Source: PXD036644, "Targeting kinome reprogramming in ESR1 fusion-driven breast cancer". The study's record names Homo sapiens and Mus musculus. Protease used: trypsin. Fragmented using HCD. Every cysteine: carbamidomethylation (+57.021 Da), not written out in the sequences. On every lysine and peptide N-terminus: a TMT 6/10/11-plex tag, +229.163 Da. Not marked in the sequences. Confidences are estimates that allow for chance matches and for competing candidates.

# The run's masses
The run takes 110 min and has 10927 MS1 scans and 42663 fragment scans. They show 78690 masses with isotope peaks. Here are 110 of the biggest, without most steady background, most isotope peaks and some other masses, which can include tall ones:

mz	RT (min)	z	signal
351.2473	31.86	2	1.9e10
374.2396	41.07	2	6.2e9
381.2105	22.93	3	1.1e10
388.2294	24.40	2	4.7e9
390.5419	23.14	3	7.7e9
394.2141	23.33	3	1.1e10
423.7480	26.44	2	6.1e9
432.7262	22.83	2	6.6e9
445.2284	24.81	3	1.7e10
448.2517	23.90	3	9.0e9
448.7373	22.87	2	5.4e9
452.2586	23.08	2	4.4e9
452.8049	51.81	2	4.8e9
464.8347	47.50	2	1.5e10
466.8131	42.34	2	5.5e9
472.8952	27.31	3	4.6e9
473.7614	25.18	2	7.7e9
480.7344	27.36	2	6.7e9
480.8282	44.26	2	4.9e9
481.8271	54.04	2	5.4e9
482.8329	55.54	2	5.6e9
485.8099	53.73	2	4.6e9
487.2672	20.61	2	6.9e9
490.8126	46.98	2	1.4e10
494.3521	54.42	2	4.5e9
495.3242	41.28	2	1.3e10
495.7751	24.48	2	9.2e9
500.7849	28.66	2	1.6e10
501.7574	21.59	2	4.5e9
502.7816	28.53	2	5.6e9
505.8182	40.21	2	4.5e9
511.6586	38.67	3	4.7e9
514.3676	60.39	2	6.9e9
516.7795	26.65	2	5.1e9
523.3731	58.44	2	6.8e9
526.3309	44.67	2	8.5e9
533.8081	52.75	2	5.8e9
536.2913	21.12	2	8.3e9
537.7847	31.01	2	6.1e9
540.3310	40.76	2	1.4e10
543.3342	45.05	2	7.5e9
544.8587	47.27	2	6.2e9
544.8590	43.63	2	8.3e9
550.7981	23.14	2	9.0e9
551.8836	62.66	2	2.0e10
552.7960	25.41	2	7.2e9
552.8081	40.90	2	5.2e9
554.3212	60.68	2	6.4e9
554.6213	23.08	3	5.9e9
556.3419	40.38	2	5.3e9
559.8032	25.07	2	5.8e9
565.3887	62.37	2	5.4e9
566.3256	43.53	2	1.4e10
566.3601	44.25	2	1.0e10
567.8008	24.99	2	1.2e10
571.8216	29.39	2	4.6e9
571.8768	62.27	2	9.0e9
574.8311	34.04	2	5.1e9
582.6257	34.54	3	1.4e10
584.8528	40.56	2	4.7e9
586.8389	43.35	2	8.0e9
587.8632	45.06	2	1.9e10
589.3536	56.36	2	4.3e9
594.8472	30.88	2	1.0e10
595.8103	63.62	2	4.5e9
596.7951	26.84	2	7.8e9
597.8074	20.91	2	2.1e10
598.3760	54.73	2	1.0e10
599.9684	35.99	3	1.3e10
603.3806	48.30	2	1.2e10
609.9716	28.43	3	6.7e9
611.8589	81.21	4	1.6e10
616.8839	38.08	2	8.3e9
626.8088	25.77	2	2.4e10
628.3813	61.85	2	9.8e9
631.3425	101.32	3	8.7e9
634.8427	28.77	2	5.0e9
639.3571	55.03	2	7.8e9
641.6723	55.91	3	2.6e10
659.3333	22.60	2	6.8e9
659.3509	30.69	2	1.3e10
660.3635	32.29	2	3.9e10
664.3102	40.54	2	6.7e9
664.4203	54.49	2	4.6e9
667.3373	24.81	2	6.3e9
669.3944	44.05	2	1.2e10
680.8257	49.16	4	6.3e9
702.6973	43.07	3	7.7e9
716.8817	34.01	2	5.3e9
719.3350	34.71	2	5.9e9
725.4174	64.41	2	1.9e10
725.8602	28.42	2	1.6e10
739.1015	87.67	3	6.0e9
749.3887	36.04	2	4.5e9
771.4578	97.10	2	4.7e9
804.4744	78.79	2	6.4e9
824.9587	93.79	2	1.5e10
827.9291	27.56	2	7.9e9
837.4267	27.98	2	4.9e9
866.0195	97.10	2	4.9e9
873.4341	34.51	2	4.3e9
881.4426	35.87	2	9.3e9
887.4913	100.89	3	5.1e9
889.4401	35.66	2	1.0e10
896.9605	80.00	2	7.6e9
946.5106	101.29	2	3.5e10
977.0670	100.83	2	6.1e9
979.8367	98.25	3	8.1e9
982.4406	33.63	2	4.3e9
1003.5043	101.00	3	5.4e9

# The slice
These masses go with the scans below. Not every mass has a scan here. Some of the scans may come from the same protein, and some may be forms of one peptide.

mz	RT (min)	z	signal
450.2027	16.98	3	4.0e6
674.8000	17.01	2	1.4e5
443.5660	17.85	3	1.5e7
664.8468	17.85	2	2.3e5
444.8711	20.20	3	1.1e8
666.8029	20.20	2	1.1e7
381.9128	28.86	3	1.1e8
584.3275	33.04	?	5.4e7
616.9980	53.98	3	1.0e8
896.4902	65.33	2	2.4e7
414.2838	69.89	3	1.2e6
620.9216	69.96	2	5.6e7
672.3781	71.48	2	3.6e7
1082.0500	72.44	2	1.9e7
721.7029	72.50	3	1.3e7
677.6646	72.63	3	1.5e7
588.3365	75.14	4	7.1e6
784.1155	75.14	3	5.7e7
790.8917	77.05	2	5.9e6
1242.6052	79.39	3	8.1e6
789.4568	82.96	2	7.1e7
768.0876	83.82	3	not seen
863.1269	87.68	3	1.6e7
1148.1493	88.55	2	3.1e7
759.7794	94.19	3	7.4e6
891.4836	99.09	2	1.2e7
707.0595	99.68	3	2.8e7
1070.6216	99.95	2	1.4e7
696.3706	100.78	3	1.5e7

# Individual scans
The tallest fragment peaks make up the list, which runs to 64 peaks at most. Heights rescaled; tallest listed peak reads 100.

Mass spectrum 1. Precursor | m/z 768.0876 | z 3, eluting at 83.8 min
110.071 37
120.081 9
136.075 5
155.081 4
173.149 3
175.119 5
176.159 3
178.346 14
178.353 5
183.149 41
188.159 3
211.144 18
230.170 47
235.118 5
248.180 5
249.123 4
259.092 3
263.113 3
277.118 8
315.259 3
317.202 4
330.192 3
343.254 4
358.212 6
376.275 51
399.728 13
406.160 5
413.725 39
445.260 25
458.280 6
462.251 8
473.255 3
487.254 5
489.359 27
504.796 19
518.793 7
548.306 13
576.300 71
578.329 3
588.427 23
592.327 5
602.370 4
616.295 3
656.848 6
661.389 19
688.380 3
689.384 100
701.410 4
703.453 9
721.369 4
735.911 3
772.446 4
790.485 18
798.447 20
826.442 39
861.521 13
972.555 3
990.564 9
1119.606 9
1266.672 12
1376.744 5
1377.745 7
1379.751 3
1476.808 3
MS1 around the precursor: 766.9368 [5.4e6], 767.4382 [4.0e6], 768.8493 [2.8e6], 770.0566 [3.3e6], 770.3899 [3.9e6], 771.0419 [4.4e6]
First choice: SQMLHPIFEEASDVIK 0.99
Protein: Endoplasmic reticulum resident protein 44 (ERP44, Q9BS26)
Matched peaks:
376.275,y1
489.359,y2
588.427,y3
703.453,y4
790.485,y5
861.521,y6
990.564,y7
1119.606,y8
1266.672,y9
1379.751,y10
1476.808,y11
317.202,b1
445.260,b2
576.300,b3
689.384,b4
826.442,b5
413.725,b5^2
462.251,b6^2
518.793,b7^2
592.327,b8^2
656.848,b9^2
721.369,b10^2
972.555,y7-H2O
548.306,a3
661.389,a4
798.447,a5
183.149,int PI-CO
211.144,int PI
235.118,int HP
249.123,int FE-CO
259.092,int EE
277.118,int FE
358.212,int PIF
406.160,int FEE
487.254,int PIFE
616.295,int PIFEE
110.071,imm H
120.081,imm F
230.170,cleaved tag

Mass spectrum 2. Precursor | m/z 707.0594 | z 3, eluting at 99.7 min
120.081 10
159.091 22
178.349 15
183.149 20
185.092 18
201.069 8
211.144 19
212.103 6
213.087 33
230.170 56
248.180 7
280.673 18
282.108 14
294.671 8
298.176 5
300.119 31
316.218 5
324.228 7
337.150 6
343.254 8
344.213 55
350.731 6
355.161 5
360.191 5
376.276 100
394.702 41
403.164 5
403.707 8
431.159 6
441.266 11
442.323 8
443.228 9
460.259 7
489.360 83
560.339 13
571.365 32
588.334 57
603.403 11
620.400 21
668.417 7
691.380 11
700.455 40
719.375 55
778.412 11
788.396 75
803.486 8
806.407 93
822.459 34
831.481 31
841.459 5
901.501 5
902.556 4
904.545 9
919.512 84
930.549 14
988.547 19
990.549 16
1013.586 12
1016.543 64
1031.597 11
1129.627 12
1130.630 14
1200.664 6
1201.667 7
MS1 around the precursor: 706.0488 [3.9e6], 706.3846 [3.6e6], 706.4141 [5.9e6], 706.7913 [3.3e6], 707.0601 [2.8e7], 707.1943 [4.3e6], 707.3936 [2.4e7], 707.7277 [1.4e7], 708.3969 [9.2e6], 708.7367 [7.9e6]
First choice: NPFMSPLLAPDSMLK 0.99
Protein: Hormone-sensitive lipase (LIPE, Q05469)
Matched peaks:
376.276,y1
489.360,y2
620.400,y3
822.459,y5
919.512,y6
460.259,y6^2
990.549,y7
344.213,b1
441.266,b2
588.334,b3
719.375,b4
806.407,b5
1016.543,b7
1129.627,b8
1200.664,b9
901.501,y6-H2O
788.396,b5-H2O
316.218,a1
560.339,a3
691.380,a4
778.412,a5
988.547,a7
183.149,int PL-CO
185.092,int SP
211.144,int PL
213.087,int PD
282.108,int PDS-H2O
298.176,int SPL
300.119,int PDS
324.228,int PLL
431.159,int PDSM
120.081,imm F
230.170,cleaved tag
1130.630,b8 M+1
1201.667,b9 M+1
Further peaks fit a co-eluting peptide: IVEPYVTWGFPNLK, 3+, precursor 707.74. Ions: b2 442.323, b3 571.365, y3 603.403, b4 668.417, y4 700.455, b5 831.481, y6 904.545, b6 930.549, b7 1031.597

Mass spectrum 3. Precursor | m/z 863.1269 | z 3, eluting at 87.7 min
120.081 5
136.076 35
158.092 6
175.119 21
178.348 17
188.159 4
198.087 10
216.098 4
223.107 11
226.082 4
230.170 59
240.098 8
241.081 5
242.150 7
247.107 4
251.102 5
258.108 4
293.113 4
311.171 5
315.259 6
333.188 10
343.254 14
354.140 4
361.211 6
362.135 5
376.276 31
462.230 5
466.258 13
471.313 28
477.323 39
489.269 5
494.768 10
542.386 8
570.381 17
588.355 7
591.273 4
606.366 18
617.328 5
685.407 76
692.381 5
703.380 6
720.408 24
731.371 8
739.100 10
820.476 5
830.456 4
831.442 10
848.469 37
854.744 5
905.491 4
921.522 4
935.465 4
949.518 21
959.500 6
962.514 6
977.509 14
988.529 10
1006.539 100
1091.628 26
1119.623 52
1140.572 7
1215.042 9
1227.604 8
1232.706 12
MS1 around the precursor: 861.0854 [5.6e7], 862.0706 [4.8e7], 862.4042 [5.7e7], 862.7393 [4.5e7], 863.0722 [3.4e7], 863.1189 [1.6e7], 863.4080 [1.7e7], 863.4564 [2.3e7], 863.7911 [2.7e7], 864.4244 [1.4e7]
First choice: LQVDYTGLIQSYEQNETK 0.99
Protein: Thyroid receptor-interacting protein 11 (TRIP11, Q15643)
Matched peaks:
376.276,y1
477.323,y2
606.366,y3
720.408,y4
977.509,y6
1140.572,y7
1227.604,y8
343.254,b1
471.313,b2
570.381,b3
685.407,b4
848.469,b5
949.518,b6
1006.539,b7
1119.623,b8
1232.706,b9
588.355,y3-H2O
703.380,y4-NH3
959.500,y6-H2O
830.456,b5-H2O
831.442,b5-NH3
988.529,b7-H2O
315.259,a1
542.386,a3
820.476,a5
921.522,a6
1091.628,a8
198.087,int QS-H2O
216.098,int QS
223.107,int SY-CO
240.098,int EQ-H2O
242.150,int IQ
251.102,int SY
258.108,int EQ
293.113,int YE
136.076,imm Y
230.170,cleaved tag

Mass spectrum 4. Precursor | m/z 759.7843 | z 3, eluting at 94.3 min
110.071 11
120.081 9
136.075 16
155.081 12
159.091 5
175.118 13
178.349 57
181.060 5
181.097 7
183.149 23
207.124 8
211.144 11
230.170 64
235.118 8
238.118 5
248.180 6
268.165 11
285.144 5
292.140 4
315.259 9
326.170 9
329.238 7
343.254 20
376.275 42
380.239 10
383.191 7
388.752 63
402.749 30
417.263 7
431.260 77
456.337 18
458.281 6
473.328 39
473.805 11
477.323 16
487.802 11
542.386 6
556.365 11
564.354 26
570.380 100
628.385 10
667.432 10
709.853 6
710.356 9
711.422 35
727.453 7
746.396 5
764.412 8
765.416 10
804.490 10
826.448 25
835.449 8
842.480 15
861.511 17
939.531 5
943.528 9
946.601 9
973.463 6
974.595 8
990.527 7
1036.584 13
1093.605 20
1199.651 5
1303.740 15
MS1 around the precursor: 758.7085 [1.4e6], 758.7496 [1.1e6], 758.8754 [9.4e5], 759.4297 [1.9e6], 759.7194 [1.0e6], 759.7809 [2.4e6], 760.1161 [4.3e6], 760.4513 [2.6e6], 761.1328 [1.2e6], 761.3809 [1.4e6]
First choice: ILNPHGIPLGPLDFSTK 0.99
Protein: Serine/threonine-protein kinase VRK2 (VRK2, Q86Y07)
Matched peaks:
376.275,y1
477.323,y2
564.354,y3
711.422,y4
826.448,y5
939.531,y6
1036.584,y7
1093.605,y8
1303.740,y10
343.254,b1
456.337,b2
570.380,b3
667.432,b4
804.490,b5
402.749,b5^2
861.511,b6
431.260,b6^2
974.595,b7
487.802,b7^2
315.259,a1
542.386,a3
946.601,a7
155.081,int GP
183.149,int IP-CO
207.124,int PH-CO
211.144,int IP
235.118,int PH
268.165,int GIP
292.140,int PHG
326.170,int PLD
383.191,int GPLD
110.071,imm H
120.081,imm F
230.170,cleaved tag
Further peaks fit a co-eluting peptide: LDGLVDTPTGYIESLPK, 3+, precursor 759.43. Ions: b2 458.281, y2 473.328, b4 628.385, b5 727.453, b6 842.480, b7 943.528

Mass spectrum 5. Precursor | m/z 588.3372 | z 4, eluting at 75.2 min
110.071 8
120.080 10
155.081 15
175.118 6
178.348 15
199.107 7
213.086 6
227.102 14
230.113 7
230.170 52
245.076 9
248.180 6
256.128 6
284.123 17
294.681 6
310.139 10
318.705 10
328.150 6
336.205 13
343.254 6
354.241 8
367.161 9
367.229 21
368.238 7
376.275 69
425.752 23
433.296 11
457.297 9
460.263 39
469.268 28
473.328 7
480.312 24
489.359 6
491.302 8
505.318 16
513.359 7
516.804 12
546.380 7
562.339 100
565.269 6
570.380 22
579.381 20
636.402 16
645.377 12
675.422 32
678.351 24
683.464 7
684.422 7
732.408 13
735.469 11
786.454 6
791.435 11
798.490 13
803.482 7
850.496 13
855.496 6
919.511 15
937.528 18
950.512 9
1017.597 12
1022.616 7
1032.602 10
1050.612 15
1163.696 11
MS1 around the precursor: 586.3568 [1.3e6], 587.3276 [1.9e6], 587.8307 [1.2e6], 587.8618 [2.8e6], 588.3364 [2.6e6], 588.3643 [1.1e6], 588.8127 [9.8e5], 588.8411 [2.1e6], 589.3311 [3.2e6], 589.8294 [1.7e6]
First choice: HLVGVDSLIGPETQIGEK 0.99
Protein: Translation initiation factor eIF2B subunit gamma (EIF2B3, Q9NR50)
Matched peaks:
376.275,y1
505.318,y2
562.339,y3
675.422,y4
803.482,y5
367.229,b1
480.312,b2
579.381,b3
636.402,b4
318.705,b4^2
735.469,b5
368.238,b5^2
850.496,b6
425.752,b6^2
937.528,b7
469.268,b7^2
1050.612,b8
1163.696,b9
786.454,y5-NH3
919.511,b7-H2O
460.263,b7-H2O^2
1032.602,b8-H2O
516.804,b8-H2O^2
1022.616,a8
155.081,int GP
199.107,int PE-CO
227.102,int PE
230.113,int TQ
284.123,int GPE
310.139,int PET-H2O
328.150,int PET
110.071,imm H
230.170,cleaved tag

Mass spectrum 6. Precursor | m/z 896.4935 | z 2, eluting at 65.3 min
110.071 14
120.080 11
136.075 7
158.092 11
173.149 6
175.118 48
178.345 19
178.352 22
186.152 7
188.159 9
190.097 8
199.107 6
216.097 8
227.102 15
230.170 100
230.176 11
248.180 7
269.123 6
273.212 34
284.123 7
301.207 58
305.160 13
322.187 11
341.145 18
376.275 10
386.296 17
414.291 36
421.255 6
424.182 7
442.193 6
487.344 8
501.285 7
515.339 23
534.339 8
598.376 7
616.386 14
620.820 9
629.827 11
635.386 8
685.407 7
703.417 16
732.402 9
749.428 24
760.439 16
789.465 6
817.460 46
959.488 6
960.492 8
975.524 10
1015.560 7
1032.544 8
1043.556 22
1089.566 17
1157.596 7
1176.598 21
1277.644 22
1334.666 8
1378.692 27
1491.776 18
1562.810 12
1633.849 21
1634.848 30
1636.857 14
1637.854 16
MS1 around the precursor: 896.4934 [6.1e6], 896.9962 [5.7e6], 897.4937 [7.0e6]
First choice: ALTTSGGPENTLVFR 0.99
Protein: KN motif and ankyrin repeat domain-containing protein 2 (Kank2, Q8BX02, Mus musculus)
Matched peaks:
175.118,y1
322.187,y2
421.255,y3
534.339,y4
635.386,y5
749.428,y6
975.524,y8
1032.544,y9
1089.566,y10
1176.598,y11
1277.644,y12
1378.692,y13
1491.776,y14
301.207,b1
414.291,b2
515.339,b3
616.386,b4
703.417,b5
760.439,b6
817.460,b7
1043.556,b9
1157.596,b10
158.092,y1-NH3
305.160,y2-NH3
732.402,y6-NH3
598.376,b4-H2O
685.407,b5-H2O
273.212,a1
386.296,a2
487.344,a3
789.465,a7
1015.560,a9
199.107,int PE-CO
216.097,int NT
227.102,int PE
284.123,int GPE
341.145,int PEN
442.193,int PENT
120.080,imm F
230.170,cleaved tag

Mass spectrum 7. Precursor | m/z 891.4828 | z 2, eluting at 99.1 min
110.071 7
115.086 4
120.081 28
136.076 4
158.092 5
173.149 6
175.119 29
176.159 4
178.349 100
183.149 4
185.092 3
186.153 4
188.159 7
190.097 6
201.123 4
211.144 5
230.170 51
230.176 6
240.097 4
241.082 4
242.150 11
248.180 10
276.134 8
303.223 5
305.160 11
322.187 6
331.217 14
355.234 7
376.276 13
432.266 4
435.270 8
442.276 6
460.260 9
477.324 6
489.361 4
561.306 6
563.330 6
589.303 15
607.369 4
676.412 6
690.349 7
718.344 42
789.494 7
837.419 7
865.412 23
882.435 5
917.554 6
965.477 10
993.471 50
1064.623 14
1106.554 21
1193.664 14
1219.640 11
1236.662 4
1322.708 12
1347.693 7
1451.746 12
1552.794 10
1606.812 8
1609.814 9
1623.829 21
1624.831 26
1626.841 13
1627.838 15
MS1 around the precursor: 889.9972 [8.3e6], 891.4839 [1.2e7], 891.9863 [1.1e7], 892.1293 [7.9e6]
First choice: TEEEFQLLQIFR 0.99
Protein: NLR family member X1 (Nlrx1, Q3TL44, Mus musculus)
Matched peaks:
175.119,y1
322.187,y2
435.270,y3
563.330,y4
676.412,y5
789.494,y6
917.554,y7
1064.623,y8
1193.664,y9
1322.708,y10
1451.746,y11
331.217,b1
460.260,b2
589.303,b3
718.344,b4
865.412,b5
993.471,b6
1106.554,b7
1219.640,b8
1347.693,b9
158.092,y1-NH3
305.160,y2-NH3
303.223,a1
432.266,a2
561.306,a3
690.349,a4
837.419,a5
965.477,a6
242.150,int QL
276.134,int FQ
355.234,int QLL
120.081,imm F
230.170,cleaved tag

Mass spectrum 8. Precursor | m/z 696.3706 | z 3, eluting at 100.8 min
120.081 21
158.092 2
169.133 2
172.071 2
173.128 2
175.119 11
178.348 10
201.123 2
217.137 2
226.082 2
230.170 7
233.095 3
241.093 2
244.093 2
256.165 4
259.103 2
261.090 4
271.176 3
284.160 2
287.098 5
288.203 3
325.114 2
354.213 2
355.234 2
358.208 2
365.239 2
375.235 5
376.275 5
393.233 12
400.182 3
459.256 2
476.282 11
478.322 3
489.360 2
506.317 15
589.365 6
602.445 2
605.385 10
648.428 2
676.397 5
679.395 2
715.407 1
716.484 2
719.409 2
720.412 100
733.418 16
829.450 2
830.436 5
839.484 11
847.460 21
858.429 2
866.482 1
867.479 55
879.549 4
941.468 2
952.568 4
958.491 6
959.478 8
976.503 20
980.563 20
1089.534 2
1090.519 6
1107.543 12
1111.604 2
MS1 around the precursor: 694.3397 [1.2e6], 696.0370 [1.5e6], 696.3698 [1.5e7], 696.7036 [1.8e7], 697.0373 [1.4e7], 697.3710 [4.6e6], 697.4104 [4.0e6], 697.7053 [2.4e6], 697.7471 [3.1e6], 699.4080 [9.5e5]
First choice: YIVDFLMENGSITSIR 0.99
Protein: Translation initiation factor eIF2B subunit gamma (EIF2B3, Q9NR50)
Matched peaks:
175.119,y1
288.203,y2
375.235,y3
476.282,y4
589.365,y5
676.397,y6
733.418,y7
847.460,y8
976.503,y9
1107.543,y10
393.233,b1
506.317,b2
605.385,b3
720.412,b4
867.479,b5
980.563,b6
1111.604,b7
158.092,y1-NH3
271.176,y2-NH3
358.208,y3-NH3
459.256,y4-NH3
715.407,y7-H2O
829.450,y8-H2O
830.436,y8-NH3
958.491,y9-H2O
959.478,y9-NH3
1089.534,y10-H2O
1090.519,y10-NH3
365.239,a1
478.322,a2
839.484,a5
952.568,a6
172.071,int NG
173.128,int SI-CO
201.123,int SI
226.082,int EN-H2O
233.095,int ME-CO
241.093,int NGS-H2O
244.093,int EN
259.103,int NGS
261.090,int ME
120.081,imm F
230.170,cleaved tag

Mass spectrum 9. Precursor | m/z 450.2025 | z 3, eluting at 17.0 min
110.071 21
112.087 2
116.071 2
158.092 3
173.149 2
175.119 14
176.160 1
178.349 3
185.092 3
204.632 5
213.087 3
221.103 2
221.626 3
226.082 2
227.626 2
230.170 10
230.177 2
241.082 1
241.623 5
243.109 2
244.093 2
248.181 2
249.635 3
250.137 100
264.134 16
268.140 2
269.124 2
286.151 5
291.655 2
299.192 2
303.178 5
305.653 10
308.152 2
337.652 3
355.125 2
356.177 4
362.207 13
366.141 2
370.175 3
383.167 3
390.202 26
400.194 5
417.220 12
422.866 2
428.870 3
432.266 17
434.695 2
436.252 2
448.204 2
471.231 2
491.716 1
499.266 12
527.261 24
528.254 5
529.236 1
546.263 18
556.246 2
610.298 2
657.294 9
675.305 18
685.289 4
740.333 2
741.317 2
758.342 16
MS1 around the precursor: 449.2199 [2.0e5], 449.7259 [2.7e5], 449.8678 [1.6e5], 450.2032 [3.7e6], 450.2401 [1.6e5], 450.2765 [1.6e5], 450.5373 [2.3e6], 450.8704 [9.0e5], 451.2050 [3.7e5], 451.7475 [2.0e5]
First choice: CHM[+15.9949]EENQR 0.99
Protein: Regulator of microtubule dynamics protein 3 (RMDN3, Q96TC7)
Matched peaks:
175.119,y1
303.178,y2
417.220,y3
546.263,y4
675.305,y5
390.202,b1
527.261,b2
264.134,b2^2
337.652,b3^2
158.092,y1-NH3
286.151,y2-NH3
400.194,y3-NH3
528.254,y4-H2O
529.236,y4-NH3
657.294,y5-H2O
758.342,y6-CH4SO
610.298,b3-CH4SO
362.207,a1
499.266,a2
428.870,parent-CH4SO^3
226.082,int EN-H2O
243.109,int NQ
244.093,int EN
110.071,imm H
112.087,imm R-NH3
230.170,cleaved tag

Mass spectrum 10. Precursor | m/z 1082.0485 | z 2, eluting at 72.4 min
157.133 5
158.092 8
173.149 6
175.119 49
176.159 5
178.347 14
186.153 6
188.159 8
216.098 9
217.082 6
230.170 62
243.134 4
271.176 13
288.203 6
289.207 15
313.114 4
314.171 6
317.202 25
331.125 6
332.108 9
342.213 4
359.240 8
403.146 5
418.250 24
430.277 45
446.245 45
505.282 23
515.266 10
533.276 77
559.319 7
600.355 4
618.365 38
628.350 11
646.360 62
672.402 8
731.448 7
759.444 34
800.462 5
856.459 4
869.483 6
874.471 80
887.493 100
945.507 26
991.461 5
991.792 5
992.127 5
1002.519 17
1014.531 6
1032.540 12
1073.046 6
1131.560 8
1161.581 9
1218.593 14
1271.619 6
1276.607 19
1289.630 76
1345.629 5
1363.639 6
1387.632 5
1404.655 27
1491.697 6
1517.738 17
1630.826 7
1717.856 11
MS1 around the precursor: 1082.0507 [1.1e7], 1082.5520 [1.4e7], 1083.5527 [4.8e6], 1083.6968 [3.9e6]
First choice: SESLIDASEDSQLEAAIR 0.99
Protein: UBX domain-containing protein 7 (UBXN7, O94888)
Matched peaks:
175.119,y1
288.203,y2
359.240,y3
430.277,y4
559.319,y5
672.402,y6
800.462,y7
887.493,y8
1002.519,y9
1131.560,y10
1218.593,y11
1289.630,y12
1404.655,y13
1517.738,y14
1630.826,y15
1717.856,y16
317.202,b1
446.245,b2
533.276,b3
646.360,b4
759.444,b5
874.471,b6
945.507,b7
1032.540,b8
1161.581,b9
1276.607,b10
1363.639,b11
1491.697,b12
158.092,y1-NH3
271.176,y2-NH3
342.213,y3-NH3
869.483,y8-H2O
1271.619,y12-H2O
1387.632,y13-NH3
515.266,b3-H2O
628.350,b4-H2O
856.459,b6-H2O
1014.531,b8-H2O
1345.629,b11-H2O
289.207,a1
418.250,a2
505.282,a3
618.365,a4
731.448,a5
1073.046,parent-H2O^2
216.098,int SQ
217.082,int ES
243.134,int LE
313.114,int DSQ-H2O
314.171,int LEA
331.125,int DSQ
332.108,int SED
403.146,int DASE
230.170,cleaved tag

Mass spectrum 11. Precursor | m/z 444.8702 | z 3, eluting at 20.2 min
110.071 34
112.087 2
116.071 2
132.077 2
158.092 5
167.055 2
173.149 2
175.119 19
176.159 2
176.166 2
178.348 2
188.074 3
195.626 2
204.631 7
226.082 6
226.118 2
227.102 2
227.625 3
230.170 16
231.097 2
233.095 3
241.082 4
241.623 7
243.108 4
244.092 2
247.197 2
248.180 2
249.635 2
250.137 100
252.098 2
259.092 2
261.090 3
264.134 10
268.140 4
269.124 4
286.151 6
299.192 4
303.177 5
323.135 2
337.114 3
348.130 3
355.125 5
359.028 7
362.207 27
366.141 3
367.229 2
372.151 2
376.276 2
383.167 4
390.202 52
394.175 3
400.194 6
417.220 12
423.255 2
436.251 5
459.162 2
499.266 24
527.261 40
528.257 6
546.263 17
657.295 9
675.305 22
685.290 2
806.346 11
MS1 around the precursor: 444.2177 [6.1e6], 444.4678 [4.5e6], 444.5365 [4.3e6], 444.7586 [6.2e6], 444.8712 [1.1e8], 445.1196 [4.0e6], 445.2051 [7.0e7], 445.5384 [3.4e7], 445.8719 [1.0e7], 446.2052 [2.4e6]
Relative to scan 9, this peptide measures about 16.00 Da lighter. Recurring here: that scan's b1, b2, b2^2, y1, y2, y3, y4 and y5.
First choice: CHMEENQR 0.99
Protein: Regulator of microtubule dynamics protein 3 (RMDN3, Q96TC7)
Matched peaks:
175.119,y1
303.177,y2
417.220,y3
546.263,y4
675.305,y5
806.346,y6
390.202,b1
527.261,b2
264.134,b2^2
394.175,b4^2
158.092,y1-NH3
286.151,y2-NH3
400.194,y3-NH3
528.257,y4-H2O
657.295,y5-H2O
362.207,a1
499.266,a2
226.082,int EN-H2O
231.097,int EE-CO
233.095,int ME-CO
241.082,int EE-H2O
243.108,int NQ
244.092,int EN
259.092,int EE
261.090,int ME
372.151,int ENQ
110.071,imm H
112.087,imm R-NH3
230.170,cleaved tag

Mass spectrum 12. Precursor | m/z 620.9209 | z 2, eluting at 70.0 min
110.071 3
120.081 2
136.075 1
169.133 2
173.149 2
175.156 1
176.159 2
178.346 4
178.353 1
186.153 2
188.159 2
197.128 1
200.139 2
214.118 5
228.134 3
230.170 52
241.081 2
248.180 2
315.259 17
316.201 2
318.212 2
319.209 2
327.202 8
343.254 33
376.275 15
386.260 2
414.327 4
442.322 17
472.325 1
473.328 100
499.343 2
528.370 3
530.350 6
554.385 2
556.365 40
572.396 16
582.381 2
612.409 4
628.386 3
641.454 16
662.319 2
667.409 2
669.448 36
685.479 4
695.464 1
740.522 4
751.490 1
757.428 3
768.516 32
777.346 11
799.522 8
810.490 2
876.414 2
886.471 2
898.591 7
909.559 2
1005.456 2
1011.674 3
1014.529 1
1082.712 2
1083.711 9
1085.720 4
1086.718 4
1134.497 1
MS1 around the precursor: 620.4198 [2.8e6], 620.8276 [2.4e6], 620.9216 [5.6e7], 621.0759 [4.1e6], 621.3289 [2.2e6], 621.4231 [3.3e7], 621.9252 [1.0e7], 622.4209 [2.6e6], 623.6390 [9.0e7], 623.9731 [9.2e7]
First choice: LVNIVPK 0.99
Protein: Periphilin-1 (PPHLN1, Q8NEY8) (or a close relative)
Matched peaks:
376.275,y1
473.328,y2
572.396,y3
685.479,y4
799.522,y5
898.591,y6
343.254,b1
442.322,b2
556.365,b3
669.448,b4
768.516,b5
554.385,y3-H2O
751.490,b5-NH3
315.259,a1
414.327,a2
528.370,a3
641.454,a4
740.522,a5
612.409,parent-NH3^2
169.133,int VP-CO
197.128,int VP
200.139,int NI-CO
214.118,int VN
228.134,int NI
327.202,int VNI
230.170,cleaved tag

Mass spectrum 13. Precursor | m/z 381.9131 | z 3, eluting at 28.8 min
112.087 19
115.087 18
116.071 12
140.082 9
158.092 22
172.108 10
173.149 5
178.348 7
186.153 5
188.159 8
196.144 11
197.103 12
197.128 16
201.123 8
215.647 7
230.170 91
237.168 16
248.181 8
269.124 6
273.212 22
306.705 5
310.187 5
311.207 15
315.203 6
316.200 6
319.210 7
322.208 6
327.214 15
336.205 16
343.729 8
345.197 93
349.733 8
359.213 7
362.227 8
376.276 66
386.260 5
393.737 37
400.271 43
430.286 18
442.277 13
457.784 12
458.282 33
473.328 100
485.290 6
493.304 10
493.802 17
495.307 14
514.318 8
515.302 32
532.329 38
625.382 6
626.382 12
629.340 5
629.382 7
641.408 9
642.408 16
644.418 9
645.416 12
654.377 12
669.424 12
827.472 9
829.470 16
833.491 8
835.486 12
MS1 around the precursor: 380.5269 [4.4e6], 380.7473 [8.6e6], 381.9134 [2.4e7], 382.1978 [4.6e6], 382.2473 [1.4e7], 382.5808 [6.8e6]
First choice: unidentified

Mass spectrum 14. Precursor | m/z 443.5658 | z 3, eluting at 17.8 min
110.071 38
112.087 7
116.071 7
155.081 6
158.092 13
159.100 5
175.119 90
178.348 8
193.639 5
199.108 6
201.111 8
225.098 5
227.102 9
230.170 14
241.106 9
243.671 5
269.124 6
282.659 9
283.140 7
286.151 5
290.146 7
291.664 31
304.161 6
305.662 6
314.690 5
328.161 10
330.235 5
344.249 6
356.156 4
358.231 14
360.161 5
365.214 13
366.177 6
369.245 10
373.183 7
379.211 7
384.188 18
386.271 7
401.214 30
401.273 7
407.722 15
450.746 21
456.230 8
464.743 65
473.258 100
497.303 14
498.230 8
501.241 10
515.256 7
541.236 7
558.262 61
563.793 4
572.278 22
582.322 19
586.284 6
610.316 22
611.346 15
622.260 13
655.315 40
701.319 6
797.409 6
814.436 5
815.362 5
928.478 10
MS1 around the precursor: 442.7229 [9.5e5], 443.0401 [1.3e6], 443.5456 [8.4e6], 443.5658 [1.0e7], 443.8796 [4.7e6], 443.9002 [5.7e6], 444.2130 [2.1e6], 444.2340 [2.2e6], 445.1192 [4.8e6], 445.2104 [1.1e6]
First choice: RQNEGNPER 0.99
Protein: Periphilin-1 (PPHLN1, Q8NEY8)
Matched peaks:
175.119,y1
304.161,y2
401.214,y3
201.111,y3^2
515.256,y4
572.278,y5
701.319,y6
815.362,y7
386.271,b1
193.639,b1^2
314.690,b3^2
379.211,b4^2
814.436,b5
407.722,b5^2
928.478,b6
464.743,b6^2
158.092,y1-NH3
286.151,y2-H2O
384.188,y3-NH3
498.230,y4-NH3
497.303,b2-NH3
611.346,b3-NH3
797.409,b5-NH3
456.230,b6-NH3^2
269.124,int GNP
112.087,imm R-NH3
230.170,cleaved tag

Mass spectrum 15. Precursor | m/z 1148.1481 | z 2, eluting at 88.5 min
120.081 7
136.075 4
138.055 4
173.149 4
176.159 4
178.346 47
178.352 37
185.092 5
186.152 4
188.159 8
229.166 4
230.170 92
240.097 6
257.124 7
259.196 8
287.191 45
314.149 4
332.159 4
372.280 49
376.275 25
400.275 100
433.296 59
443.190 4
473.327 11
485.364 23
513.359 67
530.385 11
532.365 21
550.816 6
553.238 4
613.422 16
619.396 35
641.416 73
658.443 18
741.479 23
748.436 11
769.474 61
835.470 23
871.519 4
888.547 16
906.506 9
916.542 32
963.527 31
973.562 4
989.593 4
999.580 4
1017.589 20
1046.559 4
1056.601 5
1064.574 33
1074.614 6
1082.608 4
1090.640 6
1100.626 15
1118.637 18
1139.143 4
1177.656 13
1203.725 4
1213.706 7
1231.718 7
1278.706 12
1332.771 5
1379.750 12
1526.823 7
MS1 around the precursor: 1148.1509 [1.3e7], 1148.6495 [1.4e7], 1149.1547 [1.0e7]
First choice: GLIQQFTTITGASESVGK 0.99
Protein: UBX domain-containing protein 7 (UBXN7, O94888)
Matched peaks:
376.275,y1
433.296,y2
532.365,y3
619.396,y4
748.436,y5
835.470,y6
906.506,y7
963.527,y8
1064.574,y9
1177.656,y10
1278.706,y11
1379.750,y12
1526.823,y13
287.191,b1
400.275,b2
513.359,b3
641.416,b4
769.474,b5
916.542,b6
1017.589,b7
1118.637,b8
1231.718,b9
1332.771,b10
1046.559,y9-H2O
999.580,b7-H2O
1100.626,b8-H2O
1213.706,b9-H2O
259.196,a1
372.280,a2
485.364,a3
613.422,a4
741.479,a5
888.547,a6
989.593,a7
1090.640,a8
1203.725,a9
1139.143,parent-H2O^2
257.124,int QQ
120.081,imm F
230.170,cleaved tag

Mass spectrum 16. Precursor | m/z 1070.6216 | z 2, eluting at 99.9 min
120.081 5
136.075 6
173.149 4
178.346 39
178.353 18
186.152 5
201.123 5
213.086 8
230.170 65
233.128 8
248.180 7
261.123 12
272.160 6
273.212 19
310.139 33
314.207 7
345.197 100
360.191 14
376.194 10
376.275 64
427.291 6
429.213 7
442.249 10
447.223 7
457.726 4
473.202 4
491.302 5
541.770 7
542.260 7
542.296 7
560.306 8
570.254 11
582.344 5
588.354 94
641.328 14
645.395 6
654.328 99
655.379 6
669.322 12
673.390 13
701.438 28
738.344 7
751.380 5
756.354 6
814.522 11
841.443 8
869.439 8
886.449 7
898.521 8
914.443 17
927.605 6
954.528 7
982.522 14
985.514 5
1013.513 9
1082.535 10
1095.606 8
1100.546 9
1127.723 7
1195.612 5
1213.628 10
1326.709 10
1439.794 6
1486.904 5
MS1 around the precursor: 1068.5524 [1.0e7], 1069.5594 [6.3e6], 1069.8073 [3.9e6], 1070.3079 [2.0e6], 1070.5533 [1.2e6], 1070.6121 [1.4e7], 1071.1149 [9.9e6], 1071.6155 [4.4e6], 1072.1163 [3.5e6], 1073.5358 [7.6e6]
First choice: DPPDPYVSLLLLPDK 0.99
Protein: Extended synaptotagmin-1 (ESYT1, Q9BSJ8)
Matched peaks:
376.275,y1
491.302,y2
588.354,y3
701.438,y4
814.522,y5
927.605,y6
1127.723,y8
1486.904,y11
898.521,y14^2
345.197,b1
442.249,b2
654.328,b4
751.380,b5
914.443,b6
1013.513,b7
1100.546,b8
1213.628,b9
1326.709,b10
1439.794,b11
1082.535,b8-H2O
1195.612,b9-H2O
886.449,a6
985.514,a7
201.123,int SL
213.086,int PD
233.128,int PY-CO
261.123,int PY
310.139,int PPD
314.207,int SLL
360.191,int PYV
427.291,int SLLL
447.223,int PYVS
473.202,int PDPY
560.306,int PYVSL
570.254,int PPDPY
669.322,int PPDPYV
673.390,int PYVSLL
136.075,imm Y
230.170,cleaved tag

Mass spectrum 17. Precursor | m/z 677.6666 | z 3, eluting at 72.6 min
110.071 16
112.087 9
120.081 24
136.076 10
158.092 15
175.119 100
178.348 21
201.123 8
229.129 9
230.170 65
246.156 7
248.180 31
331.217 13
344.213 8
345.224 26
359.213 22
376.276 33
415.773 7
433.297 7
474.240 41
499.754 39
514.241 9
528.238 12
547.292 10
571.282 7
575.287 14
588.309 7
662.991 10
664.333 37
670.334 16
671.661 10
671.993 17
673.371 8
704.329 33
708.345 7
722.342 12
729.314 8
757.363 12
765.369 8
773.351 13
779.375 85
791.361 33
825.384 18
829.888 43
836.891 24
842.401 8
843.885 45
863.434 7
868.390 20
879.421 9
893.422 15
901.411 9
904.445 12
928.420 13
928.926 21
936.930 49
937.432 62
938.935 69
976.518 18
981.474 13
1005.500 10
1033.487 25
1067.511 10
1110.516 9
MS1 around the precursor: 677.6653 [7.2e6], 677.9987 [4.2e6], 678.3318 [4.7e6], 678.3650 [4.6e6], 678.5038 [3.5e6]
First choice: EDTESLEIFQNEVAR and a sodium ion in place of a proton (+21.982 Da), position not fixed by the fragments 0.90
Protein: Endoplasmic reticulum resident protein 44 (ERP44, Q9BS26)
Matched peaks:
175.119,y1
246.156,y2
345.224,y3
588.309,y5
863.434,y7
976.518,y8
664.333,y11^2
779.375,y13^2
836.891,y14^2
359.213,b1
474.240,b2
575.287,b3
704.329,b4
791.361,b5
904.445,b6
158.092,y1-NH3
229.129,y2-NH3
571.282,y5-NH3
1110.516,y9-NH3
773.351,b5-H2O
331.217,a1
547.292,a3
671.661,parent-H2O^3
671.993,parent-NH3^3
201.123,int SL
112.087,imm R-NH3
120.081,imm F
230.170,cleaved tag

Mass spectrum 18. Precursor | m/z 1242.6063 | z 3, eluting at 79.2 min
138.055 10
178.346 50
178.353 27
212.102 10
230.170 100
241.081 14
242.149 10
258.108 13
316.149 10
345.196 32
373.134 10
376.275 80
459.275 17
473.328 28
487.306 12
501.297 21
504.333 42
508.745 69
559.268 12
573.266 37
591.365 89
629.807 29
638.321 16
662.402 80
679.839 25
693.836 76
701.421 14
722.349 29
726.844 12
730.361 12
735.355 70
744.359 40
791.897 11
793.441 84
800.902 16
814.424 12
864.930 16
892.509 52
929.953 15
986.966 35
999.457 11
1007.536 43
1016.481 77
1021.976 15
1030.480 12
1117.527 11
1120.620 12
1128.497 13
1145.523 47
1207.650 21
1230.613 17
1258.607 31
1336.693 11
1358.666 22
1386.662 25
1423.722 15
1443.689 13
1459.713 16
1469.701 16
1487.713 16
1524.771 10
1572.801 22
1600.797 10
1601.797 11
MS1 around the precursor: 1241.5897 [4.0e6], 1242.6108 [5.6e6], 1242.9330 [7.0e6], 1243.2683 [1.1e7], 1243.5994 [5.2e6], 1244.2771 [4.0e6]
First choice: DRPSESDELQTIQEDSAATSESLDVMASQK 0.99
Protein: Myelin basic protein (MBP, P02686)
Matched peaks:
376.275,y1
504.333,y2
591.365,y3
662.402,y4
793.441,y5
892.509,y6
1007.536,y7
1120.620,y8
1207.650,y9
1336.693,y10
1423.722,y11
1524.771,y12
345.196,b1
501.297,b2
814.424,b5
1016.481,b7
508.745,b7^2
1145.523,b8
573.266,b8^2
1258.607,b9
629.807,b9^2
1386.662,b10
693.836,b10^2
1487.713,b11
744.359,b11^2
1600.797,b12
800.902,b12^2
864.930,b13^2
986.966,b15^2
1030.480,b16^2
487.306,y2-NH3
242.149,b2-H2O^2
999.457,b7-NH3
1128.497,b8-NH3
1469.701,b11-H2O
735.355,b11-H2O^2
791.897,b12-H2O^2
1021.976,b16-NH3^2
1117.527,a8
1230.613,a9
1358.666,a10
1459.713,a11
1572.801,a12
258.108,int QE
316.149,int SLD
373.134,int QED
230.170,cleaved tag
1601.797,b12 M+1

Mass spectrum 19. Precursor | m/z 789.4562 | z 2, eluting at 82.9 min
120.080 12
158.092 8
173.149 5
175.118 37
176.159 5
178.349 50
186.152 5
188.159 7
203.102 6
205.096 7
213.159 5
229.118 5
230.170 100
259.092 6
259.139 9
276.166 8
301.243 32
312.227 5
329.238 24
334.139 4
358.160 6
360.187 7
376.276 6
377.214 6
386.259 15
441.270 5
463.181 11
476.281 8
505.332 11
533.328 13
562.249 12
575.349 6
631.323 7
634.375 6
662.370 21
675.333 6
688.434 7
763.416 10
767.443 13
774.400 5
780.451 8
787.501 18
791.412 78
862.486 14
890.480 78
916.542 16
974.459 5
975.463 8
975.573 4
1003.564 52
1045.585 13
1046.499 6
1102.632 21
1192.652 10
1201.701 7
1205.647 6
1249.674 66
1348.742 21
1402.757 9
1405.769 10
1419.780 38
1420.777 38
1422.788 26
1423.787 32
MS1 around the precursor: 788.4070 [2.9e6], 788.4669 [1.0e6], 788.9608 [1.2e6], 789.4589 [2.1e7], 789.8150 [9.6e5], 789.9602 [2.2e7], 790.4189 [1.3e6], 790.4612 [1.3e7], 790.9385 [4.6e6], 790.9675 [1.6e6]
First choice: VGFEEVIVVTTR 0.99
Protein: Translation initiation factor eIF2B subunit gamma (EIF2B3, Q9NR50)
Matched peaks:
175.118,y1
276.166,y2
377.214,y3
476.281,y4
575.349,y5
688.434,y6
787.501,y7
916.542,y8
1045.585,y9
1192.652,y10
1249.674,y11
329.238,b1
386.259,b2
533.328,b3
662.370,b4
791.412,b5
890.480,b6
1003.564,b7
1102.632,b8
1201.701,b9
158.092,y1-NH3
259.139,y2-NH3
360.187,y3-NH3
301.243,a1
505.332,a3
634.375,a4
763.416,a5
862.486,a6
975.573,a7
780.451,parent-H2O^2
203.102,int TT
205.096,int GF
213.159,int VI
229.118,int EV
259.092,int EE
312.227,int VIV
334.139,int GFE
358.160,int EEV
441.270,int EVIV
463.181,int GFEE
120.080,imm F
230.170,cleaved tag

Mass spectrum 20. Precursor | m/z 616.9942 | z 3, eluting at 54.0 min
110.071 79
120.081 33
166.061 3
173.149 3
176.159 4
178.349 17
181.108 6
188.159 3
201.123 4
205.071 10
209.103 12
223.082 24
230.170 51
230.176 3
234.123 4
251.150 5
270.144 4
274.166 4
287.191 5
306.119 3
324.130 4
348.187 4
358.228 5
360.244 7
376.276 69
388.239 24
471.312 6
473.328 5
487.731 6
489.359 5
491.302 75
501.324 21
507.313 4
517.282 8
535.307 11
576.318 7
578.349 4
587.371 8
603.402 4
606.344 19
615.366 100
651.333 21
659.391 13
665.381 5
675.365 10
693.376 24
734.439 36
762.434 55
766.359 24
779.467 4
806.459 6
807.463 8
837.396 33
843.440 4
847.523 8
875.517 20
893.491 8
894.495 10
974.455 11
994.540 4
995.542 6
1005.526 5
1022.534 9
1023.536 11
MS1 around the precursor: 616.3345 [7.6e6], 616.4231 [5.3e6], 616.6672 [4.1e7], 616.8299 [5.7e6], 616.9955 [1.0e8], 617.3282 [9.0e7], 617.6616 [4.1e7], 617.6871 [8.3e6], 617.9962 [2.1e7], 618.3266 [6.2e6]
First choice: GTINFLHADCDK 0.99
Protein: Endoplasmic reticulum resident protein 44 (ERP44, Q9BS26)
Matched peaks:
376.276,y1
491.302,y2
651.333,y3
766.359,y4
837.396,y5
974.455,y6
487.731,y6^2
287.191,b1
388.239,b2
501.324,b3
615.366,b4
762.434,b5
875.517,b6
995.542,b7-NH3
360.244,a2
473.328,a3
587.371,a4
734.439,a5
847.523,a6
181.108,int HA-CO
209.103,int HA
251.150,int LH
324.130,int HAD
110.071,imm H
120.081,imm F
230.170,cleaved tag

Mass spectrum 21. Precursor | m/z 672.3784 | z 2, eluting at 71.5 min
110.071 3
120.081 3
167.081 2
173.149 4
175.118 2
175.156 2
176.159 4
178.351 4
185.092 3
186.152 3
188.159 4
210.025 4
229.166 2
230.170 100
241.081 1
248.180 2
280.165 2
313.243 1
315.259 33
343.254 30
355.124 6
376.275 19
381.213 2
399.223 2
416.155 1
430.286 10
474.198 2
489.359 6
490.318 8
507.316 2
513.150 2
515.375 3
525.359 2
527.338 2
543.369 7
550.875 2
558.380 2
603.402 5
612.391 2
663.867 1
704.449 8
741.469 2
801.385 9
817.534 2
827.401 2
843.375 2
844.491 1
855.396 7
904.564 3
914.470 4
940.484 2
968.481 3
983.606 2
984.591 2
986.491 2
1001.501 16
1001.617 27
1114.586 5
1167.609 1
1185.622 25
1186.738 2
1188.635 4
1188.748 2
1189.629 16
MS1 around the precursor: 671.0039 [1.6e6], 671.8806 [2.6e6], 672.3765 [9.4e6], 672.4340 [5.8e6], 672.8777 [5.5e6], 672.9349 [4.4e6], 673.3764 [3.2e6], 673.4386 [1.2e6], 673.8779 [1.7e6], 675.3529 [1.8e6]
First choice: LSLM[+15.9949]M[+15.9949]MK 0.90
Protein: RNA binding motif protein 25 (Rbm25, S4R2F7, Mus musculus)
Matched peaks:
376.275,y1
507.316,y2
801.385,y4
914.470,y5
1001.501,y6
343.254,b1
430.286,b2
543.369,b3
968.481,b6
525.359,b3-H2O
315.259,a1
515.375,a3
940.484,a6
663.867,parent-NH3^2
230.170,cleaved tag

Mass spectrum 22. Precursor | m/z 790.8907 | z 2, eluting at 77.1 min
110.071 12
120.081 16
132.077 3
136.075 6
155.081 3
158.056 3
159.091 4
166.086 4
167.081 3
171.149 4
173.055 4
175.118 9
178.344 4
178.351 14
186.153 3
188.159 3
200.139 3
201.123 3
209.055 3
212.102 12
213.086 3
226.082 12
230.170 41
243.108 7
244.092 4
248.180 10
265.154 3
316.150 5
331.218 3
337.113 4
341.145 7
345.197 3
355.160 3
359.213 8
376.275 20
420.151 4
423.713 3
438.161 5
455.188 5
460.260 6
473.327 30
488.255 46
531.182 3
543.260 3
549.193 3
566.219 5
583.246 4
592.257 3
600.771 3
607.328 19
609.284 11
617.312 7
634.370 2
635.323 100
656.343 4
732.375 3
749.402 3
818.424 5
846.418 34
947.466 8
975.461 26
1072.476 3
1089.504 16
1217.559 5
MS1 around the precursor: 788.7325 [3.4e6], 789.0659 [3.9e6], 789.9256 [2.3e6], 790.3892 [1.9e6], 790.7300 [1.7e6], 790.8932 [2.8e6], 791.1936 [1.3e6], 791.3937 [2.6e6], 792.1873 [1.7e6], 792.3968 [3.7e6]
First choice: EEFPNENQVVF 0.99
Protein: Endoplasmic reticulum resident protein 44 (ERP44, Q9BS26)
Matched peaks:
166.086,y1
265.154,y2
359.213,b1
488.255,b2
635.323,b3
732.375,b4
846.418,b5
975.461,b6
1089.504,b7
1217.559,b8
617.312,b3-H2O
1072.476,b7-NH3
331.218,a1
460.260,a2
607.328,a3
818.424,a5
947.466,a6
212.102,int PN
226.082,int NE-H2O
243.108,int NQ
244.092,int NE
341.145,int PNE
455.188,int PNEN
583.246,int PNENQ
120.081,imm F
230.170,cleaved tag

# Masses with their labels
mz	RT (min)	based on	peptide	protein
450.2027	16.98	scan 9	CHM[+15.9949]EENQR	RMDN3
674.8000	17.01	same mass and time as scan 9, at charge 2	CHM[+15.9949]EENQR	RMDN3
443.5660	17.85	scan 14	RQNEGNPER	PPHLN1
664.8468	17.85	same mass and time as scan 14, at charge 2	RQNEGNPER	PPHLN1
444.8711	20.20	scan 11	CHMEENQR	RMDN3
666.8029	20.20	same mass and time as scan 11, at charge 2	CHMEENQR	RMDN3
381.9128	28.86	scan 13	not assigned	-
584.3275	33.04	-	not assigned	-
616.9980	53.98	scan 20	GTINFLHADCDK	ERP44
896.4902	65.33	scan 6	ALTTSGGPENTLVFR	Kank2
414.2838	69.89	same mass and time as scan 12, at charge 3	LVNIVPK	PPHLN1 (or a close relative)
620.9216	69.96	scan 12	LVNIVPK	PPHLN1 (or a close relative)
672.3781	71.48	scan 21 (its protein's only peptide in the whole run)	LSLM[+15.9949]M[+15.9949]MK	Rbm25 (rests on one peptide)
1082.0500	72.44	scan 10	SESLIDASEDSQLEAAIR	UBXN7
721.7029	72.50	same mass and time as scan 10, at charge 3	SESLIDASEDSQLEAAIR	UBXN7
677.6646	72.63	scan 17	EDTESLEIFQNEVAR plus a sodium ion in place of a proton (+21.982 Da), site not determined	ERP44
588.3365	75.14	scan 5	HLVGVDSLIGPETQIGEK	EIF2B3
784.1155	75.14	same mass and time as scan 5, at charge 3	HLVGVDSLIGPETQIGEK	EIF2B3
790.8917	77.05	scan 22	EEFPNENQVVF	ERP44
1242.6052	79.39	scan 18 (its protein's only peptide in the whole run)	DRPSESDELQTIQEDSAATSESLDVMASQK	MBP (rests on one peptide)
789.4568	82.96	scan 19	VGFEEVIVVTTR	EIF2B3
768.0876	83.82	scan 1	SQMLHPIFEEASDVIK	ERP44
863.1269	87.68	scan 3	LQVDYTGLIQSYEQNETK	TRIP11
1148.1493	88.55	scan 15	GLIQQFTTITGASESVGK	UBXN7
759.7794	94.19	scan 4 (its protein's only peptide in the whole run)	ILNPHGIPLGPLDFSTK	VRK2 (rests on one peptide)
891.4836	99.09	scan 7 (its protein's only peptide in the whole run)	TEEEFQLLQIFR	Nlrx1 (rests on one peptide)
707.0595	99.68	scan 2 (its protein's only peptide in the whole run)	NPFMSPLLAPDSMLK	LIPE (rests on one peptide)
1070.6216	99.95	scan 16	DPPDPYVSLLLLPDK	ESYT1
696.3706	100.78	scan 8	YIVDFLMENGSITSIR	EIF2B3

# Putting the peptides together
- Scans 1, 17, 20 and 22: 4 peptides of Endoplasmic reticulum resident protein 44 (ERP44, Q9BS26). These scans cover residues 61-87, 271-285 and 292-303 of its 406 residues.
- Scans 5, 8 and 19: 3 peptides of Translation initiation factor eIF2B subunit gamma (EIF2B3, Q9NR50). These scans cover residues 46-57, 210-225 and 350-367 of its 452 residues.
- Scans 10 and 15: 2 peptides of UBX domain-containing protein 7 (UBXN7, O94888). These scans cover residues 15-32 and 278-295 of its 489 residues.
- Scans 12 and 14: 2 peptides of Periphilin-1 (PPHLN1, Q8NEY8). These scans cover residues 30-36 and 181-189 of its 458 residues. 1 of the peptides could also come from a close relative.